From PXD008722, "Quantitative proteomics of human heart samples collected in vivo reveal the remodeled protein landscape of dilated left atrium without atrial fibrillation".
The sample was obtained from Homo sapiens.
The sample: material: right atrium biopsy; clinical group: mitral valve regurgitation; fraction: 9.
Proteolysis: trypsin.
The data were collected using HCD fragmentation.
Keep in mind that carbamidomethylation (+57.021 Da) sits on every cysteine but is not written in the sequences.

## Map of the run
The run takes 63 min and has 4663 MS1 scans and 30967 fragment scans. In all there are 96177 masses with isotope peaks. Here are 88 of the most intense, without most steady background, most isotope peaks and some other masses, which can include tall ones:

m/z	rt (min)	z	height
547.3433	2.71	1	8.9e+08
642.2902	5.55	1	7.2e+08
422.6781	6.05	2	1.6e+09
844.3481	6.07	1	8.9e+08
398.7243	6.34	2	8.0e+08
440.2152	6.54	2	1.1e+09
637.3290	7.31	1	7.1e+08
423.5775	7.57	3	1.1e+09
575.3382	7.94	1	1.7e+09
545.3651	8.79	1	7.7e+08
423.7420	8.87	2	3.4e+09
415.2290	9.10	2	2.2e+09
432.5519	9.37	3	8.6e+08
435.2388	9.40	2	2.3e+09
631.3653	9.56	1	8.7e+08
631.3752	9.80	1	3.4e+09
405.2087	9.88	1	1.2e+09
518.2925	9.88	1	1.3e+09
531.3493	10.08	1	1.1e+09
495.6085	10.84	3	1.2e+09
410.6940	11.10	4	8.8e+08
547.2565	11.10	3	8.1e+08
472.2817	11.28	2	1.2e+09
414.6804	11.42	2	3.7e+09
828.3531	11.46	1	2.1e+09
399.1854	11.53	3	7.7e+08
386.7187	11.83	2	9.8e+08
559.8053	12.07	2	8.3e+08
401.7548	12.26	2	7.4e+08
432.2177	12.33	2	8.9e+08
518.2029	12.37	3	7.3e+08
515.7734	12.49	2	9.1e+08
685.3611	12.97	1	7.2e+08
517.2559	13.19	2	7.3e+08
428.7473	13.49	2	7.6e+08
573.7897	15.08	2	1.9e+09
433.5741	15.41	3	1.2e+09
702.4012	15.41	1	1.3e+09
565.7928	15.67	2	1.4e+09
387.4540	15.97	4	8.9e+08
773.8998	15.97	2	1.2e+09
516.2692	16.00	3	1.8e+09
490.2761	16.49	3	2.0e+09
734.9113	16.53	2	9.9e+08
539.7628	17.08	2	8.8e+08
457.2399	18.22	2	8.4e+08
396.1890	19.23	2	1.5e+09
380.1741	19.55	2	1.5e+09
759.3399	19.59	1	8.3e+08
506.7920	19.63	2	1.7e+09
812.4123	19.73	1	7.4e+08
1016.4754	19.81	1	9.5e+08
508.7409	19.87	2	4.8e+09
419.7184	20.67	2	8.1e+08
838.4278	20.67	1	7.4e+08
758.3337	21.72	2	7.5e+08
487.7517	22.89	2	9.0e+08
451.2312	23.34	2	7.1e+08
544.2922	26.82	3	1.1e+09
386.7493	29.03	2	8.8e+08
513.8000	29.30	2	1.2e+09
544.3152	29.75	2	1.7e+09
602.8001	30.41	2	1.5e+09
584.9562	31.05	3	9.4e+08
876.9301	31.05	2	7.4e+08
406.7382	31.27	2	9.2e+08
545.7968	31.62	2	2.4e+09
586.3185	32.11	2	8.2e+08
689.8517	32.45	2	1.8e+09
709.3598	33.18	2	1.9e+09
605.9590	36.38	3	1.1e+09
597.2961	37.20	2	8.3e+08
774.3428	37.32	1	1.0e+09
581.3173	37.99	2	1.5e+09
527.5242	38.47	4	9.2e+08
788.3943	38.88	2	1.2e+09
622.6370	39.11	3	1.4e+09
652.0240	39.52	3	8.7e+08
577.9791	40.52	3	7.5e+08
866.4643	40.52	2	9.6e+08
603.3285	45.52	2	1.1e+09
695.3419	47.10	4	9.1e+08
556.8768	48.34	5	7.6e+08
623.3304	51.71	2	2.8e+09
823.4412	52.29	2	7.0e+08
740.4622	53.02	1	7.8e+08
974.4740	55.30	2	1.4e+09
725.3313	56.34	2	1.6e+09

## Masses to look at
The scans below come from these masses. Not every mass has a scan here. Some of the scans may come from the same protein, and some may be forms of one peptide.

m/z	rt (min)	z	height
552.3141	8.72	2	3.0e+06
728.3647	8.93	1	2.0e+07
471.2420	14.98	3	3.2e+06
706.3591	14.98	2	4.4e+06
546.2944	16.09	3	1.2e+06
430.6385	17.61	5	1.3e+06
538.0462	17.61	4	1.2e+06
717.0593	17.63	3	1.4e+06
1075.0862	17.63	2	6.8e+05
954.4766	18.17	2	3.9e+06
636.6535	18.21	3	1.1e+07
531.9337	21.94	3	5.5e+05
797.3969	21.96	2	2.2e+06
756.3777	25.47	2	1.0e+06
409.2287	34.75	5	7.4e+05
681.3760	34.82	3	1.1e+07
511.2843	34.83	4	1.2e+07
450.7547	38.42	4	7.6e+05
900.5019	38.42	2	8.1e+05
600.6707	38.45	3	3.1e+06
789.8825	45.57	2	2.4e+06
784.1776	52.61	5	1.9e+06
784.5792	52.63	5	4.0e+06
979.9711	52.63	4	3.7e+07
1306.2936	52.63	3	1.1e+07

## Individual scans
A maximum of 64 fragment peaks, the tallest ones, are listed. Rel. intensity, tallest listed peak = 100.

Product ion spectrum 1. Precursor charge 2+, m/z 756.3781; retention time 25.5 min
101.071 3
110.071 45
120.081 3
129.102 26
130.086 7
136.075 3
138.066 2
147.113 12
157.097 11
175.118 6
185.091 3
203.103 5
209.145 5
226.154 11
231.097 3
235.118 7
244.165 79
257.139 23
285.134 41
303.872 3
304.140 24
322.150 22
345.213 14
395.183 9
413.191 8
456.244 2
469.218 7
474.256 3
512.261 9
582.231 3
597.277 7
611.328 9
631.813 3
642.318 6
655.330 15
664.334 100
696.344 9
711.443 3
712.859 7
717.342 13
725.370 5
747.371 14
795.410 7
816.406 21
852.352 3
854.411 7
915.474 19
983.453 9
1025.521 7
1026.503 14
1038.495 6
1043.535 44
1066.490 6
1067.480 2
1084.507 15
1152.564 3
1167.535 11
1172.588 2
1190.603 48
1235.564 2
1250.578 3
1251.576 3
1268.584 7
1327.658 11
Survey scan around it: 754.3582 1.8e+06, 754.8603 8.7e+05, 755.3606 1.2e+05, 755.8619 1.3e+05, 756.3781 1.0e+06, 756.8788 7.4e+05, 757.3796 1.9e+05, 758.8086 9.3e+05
Call: SPHFQVVNEETPK
P(correct): 99%
Competing matches: none close
Labelled peaks:
101.071 3 immonium Q
110.071 45 immonium H
120.081 3 immonium F
129.102 26 y1-H2O
130.086 7 y1-NH3
136.075 3 ?
138.066 2 ?
147.113 12 y1
157.097 11 a2
175.118 6 ?
185.091 3 b2
203.103 5 int. ET-CO
209.145 5 ?
226.154 11 y2-H2O
231.097 3 int. ET
235.118 7 int. PH
244.165 79 y2
257.139 23 int. HF-CO
285.134 41 int. HF
303.872 3 ?
304.140 24 b3-H2O
322.150 22 b3
345.213 14 y3
395.183 9 ?
413.191 8 int. HFQ
456.244 2 y4-H2O
469.218 7 b4
474.256 3 y4
512.261 9 int. HFQV
582.231 3 ?
597.277 7 b5
611.328 9 ?
631.813 3 ?
642.318 6 ?
655.330 15 y11-H2O(2+)
664.334 100 y11(2+)
696.344 9 b6
711.443 3 ?
712.859 7 y12(2+)
717.342 13 y6
725.370 5 ?
747.371 14 precursor-H2O(2+)
795.410 7 b7
816.406 21 y7
852.352 3 ?
854.411 7 ?
915.474 19 y8
983.453 9 ?
1025.521 7 y9-H2O
1026.503 14 y9-NH3
1038.495 6 b9
1043.535 44 y9
1066.490 6 ?
1067.480 2 ?
1084.507 15 ?
1152.564 3 ?
1167.535 11 b10
1172.588 2 y10-H2O
1190.603 48 y10
1235.564 2 ?
1250.578 3 b11-H2O
1251.576 3 b11-H2O iso1
1268.584 7 b11
1327.658 11 y11

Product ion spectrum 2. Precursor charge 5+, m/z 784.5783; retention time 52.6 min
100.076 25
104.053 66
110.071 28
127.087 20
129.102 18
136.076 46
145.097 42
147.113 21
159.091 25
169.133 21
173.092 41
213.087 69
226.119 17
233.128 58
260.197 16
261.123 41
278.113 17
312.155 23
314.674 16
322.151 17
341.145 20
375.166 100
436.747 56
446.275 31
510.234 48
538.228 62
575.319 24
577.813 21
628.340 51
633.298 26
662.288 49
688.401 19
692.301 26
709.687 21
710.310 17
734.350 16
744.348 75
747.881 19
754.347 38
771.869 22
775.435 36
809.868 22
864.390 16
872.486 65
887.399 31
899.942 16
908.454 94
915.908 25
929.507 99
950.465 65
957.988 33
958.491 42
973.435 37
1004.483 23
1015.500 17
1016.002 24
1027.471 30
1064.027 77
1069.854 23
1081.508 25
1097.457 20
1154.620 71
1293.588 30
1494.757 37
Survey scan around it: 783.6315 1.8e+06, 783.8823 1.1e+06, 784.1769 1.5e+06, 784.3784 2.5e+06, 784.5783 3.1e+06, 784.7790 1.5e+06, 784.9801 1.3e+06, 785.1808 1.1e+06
Call: ATPYNYPVPVRDDGNMPDVPSHPQDPQGPSLEWLK as its M+2 isotope
P(correct): 95%
Competing matches: none close
Labelled peaks:
100.076 25 ?
104.053 66 immonium M
110.071 28 immonium H
127.087 20 ?
129.102 18 y1-H2O
136.076 46 immonium Y
145.097 42 a2
147.113 21 y1
159.091 25 immonium W
169.133 21 ?
173.092 41 b2
213.087 69 int. PD
226.119 17 int. PQ
233.128 58 int. PY-CO
260.197 16 y2
261.123 41 int. PY
278.113 17 int. YN
312.155 23 int. PDV
314.674 16 ?
322.151 17 int. PSH
341.145 20 int. PQD
375.166 100 int. PYN
436.747 56 y7(2+)
446.275 31 y3
510.234 48 ?
538.228 62 int. PYNY
575.319 24 y4
577.813 21 y10(2+)
628.340 51 ?
633.298 26 int. PDVPSH
662.288 49 int. PSHPQD
688.401 19 y5
692.301 26 b6-H2O
709.687 21 y19(3+)
710.310 17 b6
734.350 16 int. PYNYPV
744.348 75 ?
747.881 19 y13(2+)
754.347 38 ?
771.869 22 ?
775.435 36 y6
809.868 22 ?
864.390 16 ?
872.486 65 y7
887.399 31 b16-NH3(2+)
899.942 16 y16-NH3(2+)
908.454 94 y16(2+)
915.908 25 ?
929.507 99 y8
950.465 65 ?
957.988 33 y17(2+)
958.491 42 y17(2+) iso1
973.435 37 ?
1004.483 23 y27(3+)
1015.500 17 y18(2+)
1016.002 24 y18(2+) iso1
1027.471 30 ?
1064.027 77 y19(2+)
1069.854 23 y29(3+)
1081.508 25 ?
1097.457 20 ?
1154.620 71 y10
1293.588 30 ?
1494.757 37 y13

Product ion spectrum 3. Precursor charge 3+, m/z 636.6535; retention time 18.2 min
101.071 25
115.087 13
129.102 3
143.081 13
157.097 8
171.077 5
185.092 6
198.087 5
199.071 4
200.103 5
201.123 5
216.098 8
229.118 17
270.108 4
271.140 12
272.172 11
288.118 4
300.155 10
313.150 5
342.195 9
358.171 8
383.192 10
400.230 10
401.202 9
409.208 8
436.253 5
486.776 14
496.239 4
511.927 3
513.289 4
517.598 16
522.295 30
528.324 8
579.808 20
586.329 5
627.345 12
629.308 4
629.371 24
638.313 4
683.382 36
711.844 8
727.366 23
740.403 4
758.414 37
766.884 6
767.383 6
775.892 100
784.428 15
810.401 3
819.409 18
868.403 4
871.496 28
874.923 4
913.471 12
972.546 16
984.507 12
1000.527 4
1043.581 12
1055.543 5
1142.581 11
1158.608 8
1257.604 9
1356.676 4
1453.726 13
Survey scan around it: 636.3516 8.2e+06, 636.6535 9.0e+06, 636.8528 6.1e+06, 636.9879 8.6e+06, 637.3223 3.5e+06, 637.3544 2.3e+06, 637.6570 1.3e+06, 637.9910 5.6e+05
Call: AAQSPPVDSAAETPPREGK
P(correct): 99%
Competing matches: none close
Labelled peaks:
101.071 25 immonium Q
115.087 13 a2
129.102 3 y1-H2O
143.081 13 b2
157.097 8 int. SP-CO
171.077 5 ?
185.092 6 int. SP
198.087 5 int. QS-H2O
199.071 4 ?
200.103 5 int. AQ
201.123 5 ?
216.098 8 int. QS
229.118 17 ?
270.108 4 ?
271.140 12 b3
272.172 11 ?
288.118 4 ?
300.155 10 ?
313.150 5 int. QSP
342.195 9 y6(2+)
358.171 8 b4
383.192 10 ?
400.230 10 ?
401.202 9 ?
409.208 8 int. PPVD
436.253 5 ?
486.776 14 ?
496.239 4 int. PPVDS
511.927 3 ?
513.289 4 ?
517.598 16 ?
522.295 30 ?
528.324 8 ?
579.808 20 ?
586.329 5 y5
627.345 12 ?
629.308 4 y12(2+)
629.371 24 ?
638.313 4 ?
683.382 36 y6
711.844 8 ?
727.366 23 y14(2+)
740.403 4 ?
758.414 37 ?
766.884 6 y15-H2O(2+)
767.383 6 y15-NH3(2+)
775.892 100 y15(2+)
784.428 15 y7
810.401 3 y16-H2O(2+)
819.409 18 y16(2+)
868.403 4 ?
871.496 28 ?
874.923 4 y17-NH3(2+)
913.471 12 y8
972.546 16 ?
984.507 12 y9
1000.527 4 ?
1043.581 12 ?
1055.543 5 y10
1142.581 11 y11
1158.608 8 ?
1257.604 9 y12
1356.676 4 y13
1453.726 13 y14

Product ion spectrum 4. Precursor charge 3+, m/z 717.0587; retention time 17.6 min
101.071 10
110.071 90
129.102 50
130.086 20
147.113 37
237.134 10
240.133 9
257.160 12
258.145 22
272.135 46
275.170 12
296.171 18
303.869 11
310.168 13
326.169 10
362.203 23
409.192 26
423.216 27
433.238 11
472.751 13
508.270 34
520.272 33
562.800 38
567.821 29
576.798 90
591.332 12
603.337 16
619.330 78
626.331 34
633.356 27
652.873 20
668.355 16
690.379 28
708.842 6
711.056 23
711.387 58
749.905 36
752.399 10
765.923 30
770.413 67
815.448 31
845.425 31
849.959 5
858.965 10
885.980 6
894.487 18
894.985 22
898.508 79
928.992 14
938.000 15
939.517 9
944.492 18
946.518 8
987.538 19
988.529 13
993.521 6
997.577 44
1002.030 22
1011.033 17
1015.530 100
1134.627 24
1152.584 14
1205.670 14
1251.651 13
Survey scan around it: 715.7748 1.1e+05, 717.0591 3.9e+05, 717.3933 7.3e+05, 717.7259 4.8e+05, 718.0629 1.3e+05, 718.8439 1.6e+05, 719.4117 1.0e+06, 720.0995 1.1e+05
Call: RDHPLPEVAHVKHLSASQK
P(correct): 99%
Competing matches: none close
Labelled peaks:
101.071 10 immonium Q
110.071 90 immonium H
129.102 50 y1-H2O
130.086 20 y1-NH3
147.113 37 y1
237.134 10 int. HV
240.133 9 ?
257.160 12 y2-H2O
258.145 22 y2-NH3
272.135 46 b2
275.170 12 y2
296.171 18 ?
303.869 11 ?
310.168 13 b5(2+)
326.169 10 int. PEV
362.203 23 y3
409.192 26 b3
423.216 27 b7(2+)
433.238 11 y4
472.751 13 b8(2+)
508.270 34 b9(2+)
520.272 33 y5
562.800 38 ?
567.821 29 y10(2+)
576.798 90 b10(2+)
591.332 12 a5
603.337 16 y11(2+)
619.330 78 b5
626.331 34 b11(2+)
633.356 27 y6
652.873 20 y12(2+)
668.355 16 ?
690.379 28 b12(2+)
708.842 6 ?
711.056 23 precursor-H2O(3+)
711.387 58 precursor-NH3(3+)
749.905 36 b13-H2O(2+)
752.399 10 y7-H2O
765.923 30 y14(2+)
770.413 67 y7
815.448 31 b14(2+)
845.425 31 b7
849.959 5 b15-H2O(2+)
858.965 10 b15(2+)
885.980 6 ?
894.487 18 b16(2+)
894.985 22 b16(2+) iso1
898.508 79 y8
928.992 14 b17-H2O(2+)
938.000 15 b17(2+)
939.517 9 y17(2+)
944.492 18 b8
946.518 8 ?
987.538 19 a9
988.529 13 ?
993.521 6 b18-NH3(2+)
997.577 44 y9
1002.030 22 b18(2+)
1011.033 17 ?
1015.530 100 b9
1134.627 24 y10
1152.584 14 b10
1205.670 14 y11
1251.651 13 b11

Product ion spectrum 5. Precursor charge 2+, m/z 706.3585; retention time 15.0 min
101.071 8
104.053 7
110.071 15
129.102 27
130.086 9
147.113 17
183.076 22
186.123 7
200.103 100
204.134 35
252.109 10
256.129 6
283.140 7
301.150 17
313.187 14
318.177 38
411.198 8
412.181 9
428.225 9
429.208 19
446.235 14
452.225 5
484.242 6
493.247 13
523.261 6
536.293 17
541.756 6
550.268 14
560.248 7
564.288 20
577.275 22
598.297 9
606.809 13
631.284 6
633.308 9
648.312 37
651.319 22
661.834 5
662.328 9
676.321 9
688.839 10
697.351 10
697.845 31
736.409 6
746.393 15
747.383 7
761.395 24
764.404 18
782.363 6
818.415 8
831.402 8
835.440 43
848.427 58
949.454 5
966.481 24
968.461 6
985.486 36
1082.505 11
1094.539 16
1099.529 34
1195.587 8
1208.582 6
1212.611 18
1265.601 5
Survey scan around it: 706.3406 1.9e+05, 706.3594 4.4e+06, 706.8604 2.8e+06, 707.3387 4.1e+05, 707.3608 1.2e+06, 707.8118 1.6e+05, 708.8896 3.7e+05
Call: AQINHSIAMQNGK
P(correct): 99%
Competing matches: none close
Labelled peaks:
101.071 8 immonium Q
104.053 7 immonium M
110.071 15 immonium H
129.102 27 y1-H2O
130.086 9 y1-NH3
147.113 17 y1
183.076 22 b2-NH3
186.123 7 y2-H2O
200.103 100 b2
204.134 35 y2
252.109 10 int. NH
256.129 6 ?
283.140 7 ?
301.150 17 y3-NH3
313.187 14 b3
318.177 38 y3
411.198 8 ?
412.181 9 ?
428.225 9 y4-H2O
429.208 19 y4-NH3
446.235 14 y4
452.225 5 int. INHS
484.242 6 y9-H2O(2+)
493.247 13 y9(2+)
523.261 6 ?
536.293 17 a5
541.756 6 y10-NH3(2+)
550.268 14 y10(2+)
560.248 7 y5-NH3
564.288 20 b5
577.275 22 y5
598.297 9 y11-NH3(2+)
606.809 13 y11(2+)
631.284 6 y6-NH3
633.308 9 b12(2+)
648.312 37 y6
651.319 22 b6
661.834 5 y12-H2O(2+)
662.328 9 y12-NH3(2+)
676.321 9 ?
688.839 10 ?
697.351 10 precursor-H2O(2+)
697.845 31 precursor-NH3(2+)
736.409 6 a7
746.393 15 b7-H2O
747.383 7 b7-NH3
761.395 24 y7
764.404 18 b7
782.363 6 ?
818.415 8 b8-NH3
831.402 8 y8-NH3
835.440 43 b8
848.427 58 y8
949.454 5 b9-NH3
966.481 24 b9
968.461 6 y9-NH3
985.486 36 y9
1082.505 11 y10-NH3
1094.539 16 b10
1099.529 34 y10
1195.587 8 y11-NH3
1208.582 6 b11
1212.611 18 y11
1265.601 5 b12

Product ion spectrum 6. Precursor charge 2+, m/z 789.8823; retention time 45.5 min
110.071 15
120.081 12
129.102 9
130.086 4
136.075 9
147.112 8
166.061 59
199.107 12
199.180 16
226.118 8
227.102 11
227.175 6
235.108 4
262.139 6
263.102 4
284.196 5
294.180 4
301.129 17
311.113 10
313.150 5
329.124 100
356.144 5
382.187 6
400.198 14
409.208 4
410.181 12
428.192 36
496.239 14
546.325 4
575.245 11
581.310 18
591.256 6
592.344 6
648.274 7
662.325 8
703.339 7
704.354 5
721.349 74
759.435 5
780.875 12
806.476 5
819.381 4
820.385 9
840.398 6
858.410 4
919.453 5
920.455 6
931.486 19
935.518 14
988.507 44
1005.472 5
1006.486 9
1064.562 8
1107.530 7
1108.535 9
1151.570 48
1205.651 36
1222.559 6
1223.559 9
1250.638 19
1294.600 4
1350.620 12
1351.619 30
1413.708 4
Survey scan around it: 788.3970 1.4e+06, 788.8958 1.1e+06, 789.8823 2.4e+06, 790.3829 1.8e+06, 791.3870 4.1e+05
Call: [Formyl]-HYVYGPLPQSFDK
P(correct): 85%
Competing matches: none close
Labelled peaks:
110.071 15 immonium H
120.081 12 immonium F
129.102 9 y1-H2O
130.086 4 y1-NH3
136.075 9 immonium Y
147.112 8 y1
166.061 59 b1
199.107 12 ?
199.180 16 ?
226.118 8 int. PQ
227.102 11 ?
227.175 6 ?
235.108 4 int. SF
262.139 6 y2
263.102 4 int. FD
284.196 5 ?
294.180 4 ?
301.129 17 a2
311.113 10 b2-H2O
313.150 5 int. PQS
329.124 100 b2
356.144 5 ?
382.187 6 ?
400.198 14 a3
409.208 4 y3
410.181 12 b3-H2O
428.192 36 b3
496.239 14 y4
546.325 4 ?
575.245 11 int. PQSFD
581.310 18 ?
591.256 6 b4
592.344 6 ?
648.274 7 b5
662.325 8 ?
703.339 7 y6-H2O
704.354 5 ?
721.349 74 y6
759.435 5 ?
780.875 12 precursor-H2O(2+)
806.476 5 ?
819.381 4 ?
820.385 9 ?
840.398 6 b7-H2O
858.410 4 b7
919.453 5 ?
920.455 6 ?
931.486 19 y8
935.518 14 ?
988.507 44 y9
1005.472 5 ?
1006.486 9 ?
1064.562 8 ?
1107.530 7 ?
1108.535 9 ?
1151.570 48 y10
1205.651 36 ?
1222.559 6 ?
1223.559 9 ?
1250.638 19 y11
1294.600 4 ?
1350.620 12 ?
1351.619 30 ?
1413.708 4 y12

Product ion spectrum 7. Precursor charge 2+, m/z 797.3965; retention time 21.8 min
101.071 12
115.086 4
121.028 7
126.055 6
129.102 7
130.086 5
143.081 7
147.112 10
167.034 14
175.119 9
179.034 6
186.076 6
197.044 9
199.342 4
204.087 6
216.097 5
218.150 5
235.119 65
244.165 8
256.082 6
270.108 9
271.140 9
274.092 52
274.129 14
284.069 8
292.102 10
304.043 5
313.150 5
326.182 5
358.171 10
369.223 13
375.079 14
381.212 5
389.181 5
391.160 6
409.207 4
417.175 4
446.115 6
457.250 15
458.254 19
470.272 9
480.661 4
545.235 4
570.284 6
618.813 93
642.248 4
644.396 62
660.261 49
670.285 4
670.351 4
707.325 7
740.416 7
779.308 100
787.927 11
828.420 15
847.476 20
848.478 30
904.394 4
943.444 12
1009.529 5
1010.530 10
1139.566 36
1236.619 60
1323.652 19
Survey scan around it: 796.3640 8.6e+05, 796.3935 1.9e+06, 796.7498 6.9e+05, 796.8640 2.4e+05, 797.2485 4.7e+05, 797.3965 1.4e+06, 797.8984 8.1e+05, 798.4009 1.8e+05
Against scan 3, the neutral mass is about 314.16 Da lighter. The peaks in common include that scan's b2, b3 and b4. Shifted by that mass: that scan's y6 to 369.223 (y3 here), y7 to 470.272 (y4 here), y9 to 670.351 (y6 here), y11 to 828.420 (y8 here), y12 to 943.444 (y9 here).
Call: AAQSPPVDSAAETPPR
P(correct): 99%
Competing matches: none close
Labelled peaks:
101.071 12 immonium Q
115.086 4 a2
121.028 7 ?
126.055 6 ?
129.102 7 ?
130.086 5 ?
143.081 7 b2
147.112 10 ?
167.034 14 ?
175.119 9 y1
179.034 6 ?
186.076 6 ?
197.044 9 ?
199.342 4 ?
204.087 6 ?
216.097 5 ?
218.150 5 ?
235.119 65 ?
244.165 8 ?
256.082 6 ?
270.108 9 ?
271.140 9 b3
274.092 52 ?
274.129 14 ?
284.069 8 ?
292.102 10 ?
304.043 5 ?
313.150 5 int. QSP
326.182 5 ?
358.171 10 b4
369.223 13 y3
375.079 14 ?
381.212 5 int. SPPV
389.181 5 ?
391.160 6 ?
409.207 4 int. PPVD
417.175 4 ?
446.115 6 ?
457.250 15 ?
458.254 19 ?
470.272 9 y4
480.661 4 ?
545.235 4 ?
570.284 6 y11(2+)
618.813 93 y12(2+)
642.248 4 ?
644.396 62 ?
660.261 49 ?
670.285 4 ?
670.351 4 y6
707.325 7 ?
740.416 7 ?
779.308 100 ?
787.927 11 ?
828.420 15 y8
847.476 20 ?
848.478 30 ?
904.394 4 ?
943.444 12 y9
1009.529 5 ?
1010.530 10 ?
1139.566 36 y11
1236.619 60 y12
1323.652 19 y13

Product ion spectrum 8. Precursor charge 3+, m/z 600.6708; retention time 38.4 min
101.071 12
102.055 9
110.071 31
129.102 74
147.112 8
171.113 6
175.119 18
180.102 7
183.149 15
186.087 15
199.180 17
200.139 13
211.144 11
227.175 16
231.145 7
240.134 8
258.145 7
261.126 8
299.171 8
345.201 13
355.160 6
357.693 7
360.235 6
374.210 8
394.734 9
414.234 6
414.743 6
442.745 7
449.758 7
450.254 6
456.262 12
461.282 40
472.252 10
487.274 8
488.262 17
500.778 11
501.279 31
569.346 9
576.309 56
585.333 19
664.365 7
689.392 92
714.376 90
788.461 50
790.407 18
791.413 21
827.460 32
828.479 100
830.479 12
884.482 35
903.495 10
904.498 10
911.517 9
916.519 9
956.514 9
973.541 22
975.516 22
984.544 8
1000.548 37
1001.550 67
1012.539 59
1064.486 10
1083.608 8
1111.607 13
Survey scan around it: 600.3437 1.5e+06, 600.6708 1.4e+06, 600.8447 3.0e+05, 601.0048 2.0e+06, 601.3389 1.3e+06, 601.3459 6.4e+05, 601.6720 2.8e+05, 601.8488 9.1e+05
Call: SREVLELGQVLDTGKR
P(correct): 99%
Competing matches: none close
Labelled peaks:
101.071 12 immonium Q
102.055 9 immonium E
110.071 31 ?
129.102 74 ?
147.112 8 ?
171.113 6 int. LG
175.119 18 y1
180.102 7 ?
183.149 15 ?
186.087 15 int. GQ
199.180 17 ?
200.139 13 ?
211.144 11 ?
227.175 16 ?
231.145 7 y4(2+)
240.134 8 ?
258.145 7 ?
261.126 8 ?
299.171 8 int. LGQ
345.201 13 y6(2+)
355.160 6 ?
357.693 7 b6(2+)
360.235 6 y3
374.210 8 ?
394.734 9 y7(2+)
414.234 6 b7(2+)
414.743 6 ?
442.745 7 b8(2+)
449.758 7 y8-H2O(2+)
450.254 6 y8-NH3(2+)
456.262 12 ?
461.282 40 y4
472.252 10 b4
487.274 8 y9(2+)
488.262 17 ?
500.778 11 ?
501.279 31 ?
569.346 9 ?
576.309 56 y5
585.333 19 b5
664.365 7 ?
689.392 92 y6
714.376 90 b6
788.461 50 y7
790.407 18 ?
791.413 21 ?
827.460 32 b7
828.479 100 ?
830.479 12 ?
884.482 35 b8
903.495 10 ?
904.498 10 ?
911.517 9 ?
916.519 9 y8
956.514 9 y9-NH3
973.541 22 y9
975.516 22 ?
984.544 8 a9
1000.548 37 ?
1001.550 67 ?
1012.539 59 b9
1064.486 10 ?
1083.608 8 a10
1111.607 13 b10

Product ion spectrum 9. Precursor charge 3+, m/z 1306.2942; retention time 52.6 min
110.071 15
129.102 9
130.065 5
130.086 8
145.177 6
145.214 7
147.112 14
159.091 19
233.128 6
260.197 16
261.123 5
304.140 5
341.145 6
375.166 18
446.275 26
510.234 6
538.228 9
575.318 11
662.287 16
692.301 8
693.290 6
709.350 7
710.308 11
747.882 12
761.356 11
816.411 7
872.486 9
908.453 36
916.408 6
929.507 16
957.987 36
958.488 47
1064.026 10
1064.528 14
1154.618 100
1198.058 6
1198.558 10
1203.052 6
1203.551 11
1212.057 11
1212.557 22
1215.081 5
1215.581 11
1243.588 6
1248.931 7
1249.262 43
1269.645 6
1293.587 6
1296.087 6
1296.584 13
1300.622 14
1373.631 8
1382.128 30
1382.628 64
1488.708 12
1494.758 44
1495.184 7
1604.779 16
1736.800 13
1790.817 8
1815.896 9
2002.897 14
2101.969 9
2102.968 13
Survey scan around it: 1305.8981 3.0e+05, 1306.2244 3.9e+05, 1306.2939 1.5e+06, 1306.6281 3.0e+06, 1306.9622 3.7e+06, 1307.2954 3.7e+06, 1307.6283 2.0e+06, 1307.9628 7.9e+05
Call: ATPYNYPVPVRDDGNMPDVPSHPQDPQGPSLEWLK
P(correct): 90%
Competing matches: none close
Labelled peaks:
110.071 15 immonium H
129.102 9 y1-H2O
130.065 5 ?
130.086 8 y1-NH3
145.177 6 ?
145.214 7 ?
147.112 14 y1
159.091 19 immonium W
233.128 6 int. PY-CO
260.197 16 y2
261.123 5 int. PY
304.140 5 ?
341.145 6 int. PQD
375.166 18 int. PYN
446.275 26 y3
510.234 6 ?
538.228 9 int. PYNY
575.318 11 y4
662.287 16 int. PSHPQD
692.301 8 b6-H2O
693.290 6 b6-NH3
709.350 7 ?
710.308 11 b6
747.882 12 y13(2+)
761.356 11 ?
816.411 7 y14(2+)
872.486 9 y7
908.453 36 y16(2+)
916.408 6 ?
929.507 16 y8
957.987 36 y17(2+)
958.488 47 y17(2+) iso1
1064.026 10 y19(2+)
1064.528 14 y19(2+) iso1
1154.618 100 y10
1198.058 6 ?
1198.558 10 ?
1203.052 6 b22-H2O(2+)
1203.551 11 b22-NH3(2+)
1212.057 11 b22(2+)
1212.557 22 b22(2+) iso1
1215.081 5 y22(2+)
1215.581 11 y22(2+) iso1
1243.588 6 ?
1248.931 7 y33(3+)
1249.262 43 ?
1269.645 6 y11
1293.587 6 ?
1296.087 6 ?
1296.584 13 ?
1300.622 14 precursor-NH3(3+)
1373.631 8 ?
1382.128 30 b25(2+)
1382.628 64 b25(2+) iso1
1488.708 12 b13
1494.758 44 y13
1495.184 7 ?
1604.779 16 ?
1736.800 13 ?
1790.817 8 b16
1815.896 9 y16
2002.897 14 b18
2101.969 9 b19
2102.968 13 b19 iso1

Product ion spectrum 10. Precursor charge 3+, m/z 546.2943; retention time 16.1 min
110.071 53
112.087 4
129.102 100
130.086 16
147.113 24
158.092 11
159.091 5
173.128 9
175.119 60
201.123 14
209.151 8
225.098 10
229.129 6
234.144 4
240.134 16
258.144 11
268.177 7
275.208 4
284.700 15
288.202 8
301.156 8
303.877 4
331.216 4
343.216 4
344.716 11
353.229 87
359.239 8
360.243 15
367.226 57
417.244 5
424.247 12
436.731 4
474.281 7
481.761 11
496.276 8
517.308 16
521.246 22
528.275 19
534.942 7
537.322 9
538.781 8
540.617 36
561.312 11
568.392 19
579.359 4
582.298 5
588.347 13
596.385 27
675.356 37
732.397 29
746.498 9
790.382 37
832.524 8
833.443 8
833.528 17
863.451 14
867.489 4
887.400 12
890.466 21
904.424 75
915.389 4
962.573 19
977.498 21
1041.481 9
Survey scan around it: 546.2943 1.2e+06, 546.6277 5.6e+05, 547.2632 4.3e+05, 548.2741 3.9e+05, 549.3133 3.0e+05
Call: KRTPLHNDNSWIR
P(correct): 99%
Competing matches: none close
Labelled peaks:
110.071 53 immonium H
112.087 4 immonium R-NH3
129.102 100 ?
130.086 16 ?
147.113 24 ?
158.092 11 y1-NH3
159.091 5 immonium W
173.128 9 ?
175.119 60 y1
201.123 14 ?
209.151 8 ?
225.098 10 ?
229.129 6 y3-NH3(2+)
234.144 4 ?
240.134 16 ?
258.144 11 ?
268.177 7 b2-NH3
275.208 4 ?
284.700 15 ?
288.202 8 y2
301.156 8 ?
303.877 4 ?
331.216 4 ?
343.216 4 ?
344.716 11 ?
353.229 87 ?
359.239 8 ?
360.243 15 ?
367.226 57 b6(2+)
417.244 5 ?
424.247 12 b7(2+)
436.731 4 ?
474.281 7 y3
481.761 11 b8(2+)
496.276 8 ?
517.308 16 ?
521.246 22 y8(2+)
528.275 19 ?
534.942 7 ?
537.322 9 ?
538.781 8 b9(2+)
540.617 36 precursor-NH3(3+)
561.312 11 y4
568.392 19 a5
579.359 4 b5-NH3
582.298 5 b10(2+)
588.347 13 ?
596.385 27 b5
675.356 37 y5
732.397 29 ?
746.498 9 ?
790.382 37 y6
832.524 8 ?
833.443 8 ?
833.528 17 ?
863.451 14 ?
867.489 4 ?
887.400 12 y7-NH3
890.466 21 ?
904.424 75 y7
915.389 4 ?
962.573 19 ?
977.498 21 ?
1041.481 9 y8

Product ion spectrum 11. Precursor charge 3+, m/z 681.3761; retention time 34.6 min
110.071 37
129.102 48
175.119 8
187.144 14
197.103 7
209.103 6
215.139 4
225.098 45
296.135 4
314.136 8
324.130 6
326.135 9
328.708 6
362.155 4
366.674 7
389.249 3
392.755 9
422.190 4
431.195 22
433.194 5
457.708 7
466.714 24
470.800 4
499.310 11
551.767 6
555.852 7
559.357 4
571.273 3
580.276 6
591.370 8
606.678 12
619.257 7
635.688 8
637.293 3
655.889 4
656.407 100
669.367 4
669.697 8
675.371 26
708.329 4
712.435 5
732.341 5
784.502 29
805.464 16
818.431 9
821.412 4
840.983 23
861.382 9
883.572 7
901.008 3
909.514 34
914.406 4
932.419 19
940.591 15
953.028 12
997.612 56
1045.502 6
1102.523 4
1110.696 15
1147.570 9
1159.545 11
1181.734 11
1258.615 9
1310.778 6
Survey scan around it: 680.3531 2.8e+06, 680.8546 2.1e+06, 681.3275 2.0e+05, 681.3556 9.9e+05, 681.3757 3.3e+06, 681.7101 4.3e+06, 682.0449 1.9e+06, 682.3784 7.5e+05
Call: HSHAGELEALGGVKPAVLTR
P(correct): 99%
Competing matches: none close
Labelled peaks:
110.071 37 immonium H
129.102 48 ?
175.119 8 y1
187.144 14 int. LT-CO
197.103 7 a2
209.103 6 int. HA
215.139 4 int. LT
225.098 45 b2
296.135 4 int. SHA
314.136 8 ?
324.130 6 ?
326.135 9 ?
328.708 6 y6(2+)
362.155 4 b3
366.674 7 b7(2+)
389.249 3 y3
392.755 9 y7(2+)
422.190 4 b8-H2O(2+)
431.195 22 b8(2+)
433.194 5 b4
457.708 7 b9-H2O(2+)
466.714 24 b9(2+)
470.800 4 y9(2+)
499.310 11 y10(2+)
551.767 6 b11(2+)
555.852 7 y11(2+)
559.357 4 y5
571.273 3 b12-H2O(2+)
580.276 6 b12(2+)
591.370 8 y12(2+)
606.678 12 y18(3+)
619.257 7 b6
635.688 8 y19(3+)
637.293 3 ?
655.889 4 y13(2+)
656.407 100 y6
669.367 4 ?
669.697 8 ?
675.371 26 precursor-H2O(3+)
708.329 4 ?
712.435 5 y14(2+)
732.341 5 b7
784.502 29 y7
805.464 16 y16(2+)
818.431 9 b17-H2O(2+)
821.412 4 ?
840.983 23 y17(2+)
861.382 9 b8
883.572 7 y8
901.008 3 y18-NH3(2+)
909.514 34 y18(2+)
914.406 4 b9-H2O
932.419 19 b9
940.591 15 y9
953.028 12 y19(2+)
997.612 56 y10
1045.502 6 b10
1102.523 4 b11
1110.696 15 y11
1147.570 9 ?
1159.545 11 b12
1181.734 11 y12
1258.615 9 b13
1310.778 6 y13

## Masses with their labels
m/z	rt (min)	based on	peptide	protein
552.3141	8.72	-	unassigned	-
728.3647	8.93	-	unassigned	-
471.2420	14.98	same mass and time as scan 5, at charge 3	AQINHSIAMQNGK	MYOZ2
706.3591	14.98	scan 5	AQINHSIAMQNGK	MYOZ2
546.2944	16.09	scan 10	KRTPLHNDNSWIR	LMO7
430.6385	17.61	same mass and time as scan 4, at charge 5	RDHPLPEVAHVKHLSASQK	COX4I1
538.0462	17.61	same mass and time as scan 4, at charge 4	RDHPLPEVAHVKHLSASQK	COX4I1
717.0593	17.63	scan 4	RDHPLPEVAHVKHLSASQK	COX4I1
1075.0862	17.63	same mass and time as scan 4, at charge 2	RDHPLPEVAHVKHLSASQK	COX4I1
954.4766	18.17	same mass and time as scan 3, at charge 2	AAQSPPVDSAAETPPREGK	HSPB3
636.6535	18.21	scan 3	AAQSPPVDSAAETPPREGK	HSPB3
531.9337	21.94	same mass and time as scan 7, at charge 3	AAQSPPVDSAAETPPR	HSPB3
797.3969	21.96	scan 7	AAQSPPVDSAAETPPR	HSPB3
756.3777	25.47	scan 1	SPHFQVVNEETPK	RABGAP1
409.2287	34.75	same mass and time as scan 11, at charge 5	HSHAGELEALGGVKPAVLTR	SLC4A1
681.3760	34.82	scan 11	HSHAGELEALGGVKPAVLTR	SLC4A1
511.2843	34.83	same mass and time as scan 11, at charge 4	HSHAGELEALGGVKPAVLTR	SLC4A1
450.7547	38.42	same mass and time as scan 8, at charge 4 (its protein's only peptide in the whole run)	SREVLELGQVLDTGKR	CNPY4 (rests on one peptide)
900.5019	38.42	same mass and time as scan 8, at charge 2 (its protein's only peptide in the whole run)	SREVLELGQVLDTGKR	CNPY4 (rests on one peptide)
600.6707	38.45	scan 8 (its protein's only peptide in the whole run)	SREVLELGQVLDTGKR	CNPY4 (rests on one peptide)
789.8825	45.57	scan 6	[Formyl]-HYVYGPLPQSFDK	COX4I1
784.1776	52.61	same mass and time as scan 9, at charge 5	ATPYNYPVPVRDDGNMPDVPSHPQDPQGPSLEWLK	NDUFA3
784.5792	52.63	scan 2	ATPYNYPVPVRDDGNMPDVPSHPQDPQGPSLEWLK as its M+2 isotope	NDUFA3
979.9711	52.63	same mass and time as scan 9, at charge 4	ATPYNYPVPVRDDGNMPDVPSHPQDPQGPSLEWLK	NDUFA3
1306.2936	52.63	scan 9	ATPYNYPVPVRDDGNMPDVPSHPQDPQGPSLEWLK	NDUFA3

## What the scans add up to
- Scans 3 and 7: 2 peptides of Heat shock protein beta-3 (HSPB3, Q12988). These scans cover residues 50-68 of its 150 residues.
- Scans 4 and 6: 2 peptides of Cytochrome c oxidase subunit 4 isoform 1, mitochondrial (COX4I1, P13073). These scans cover residues 42-60 and 123-135 of its 169 residues.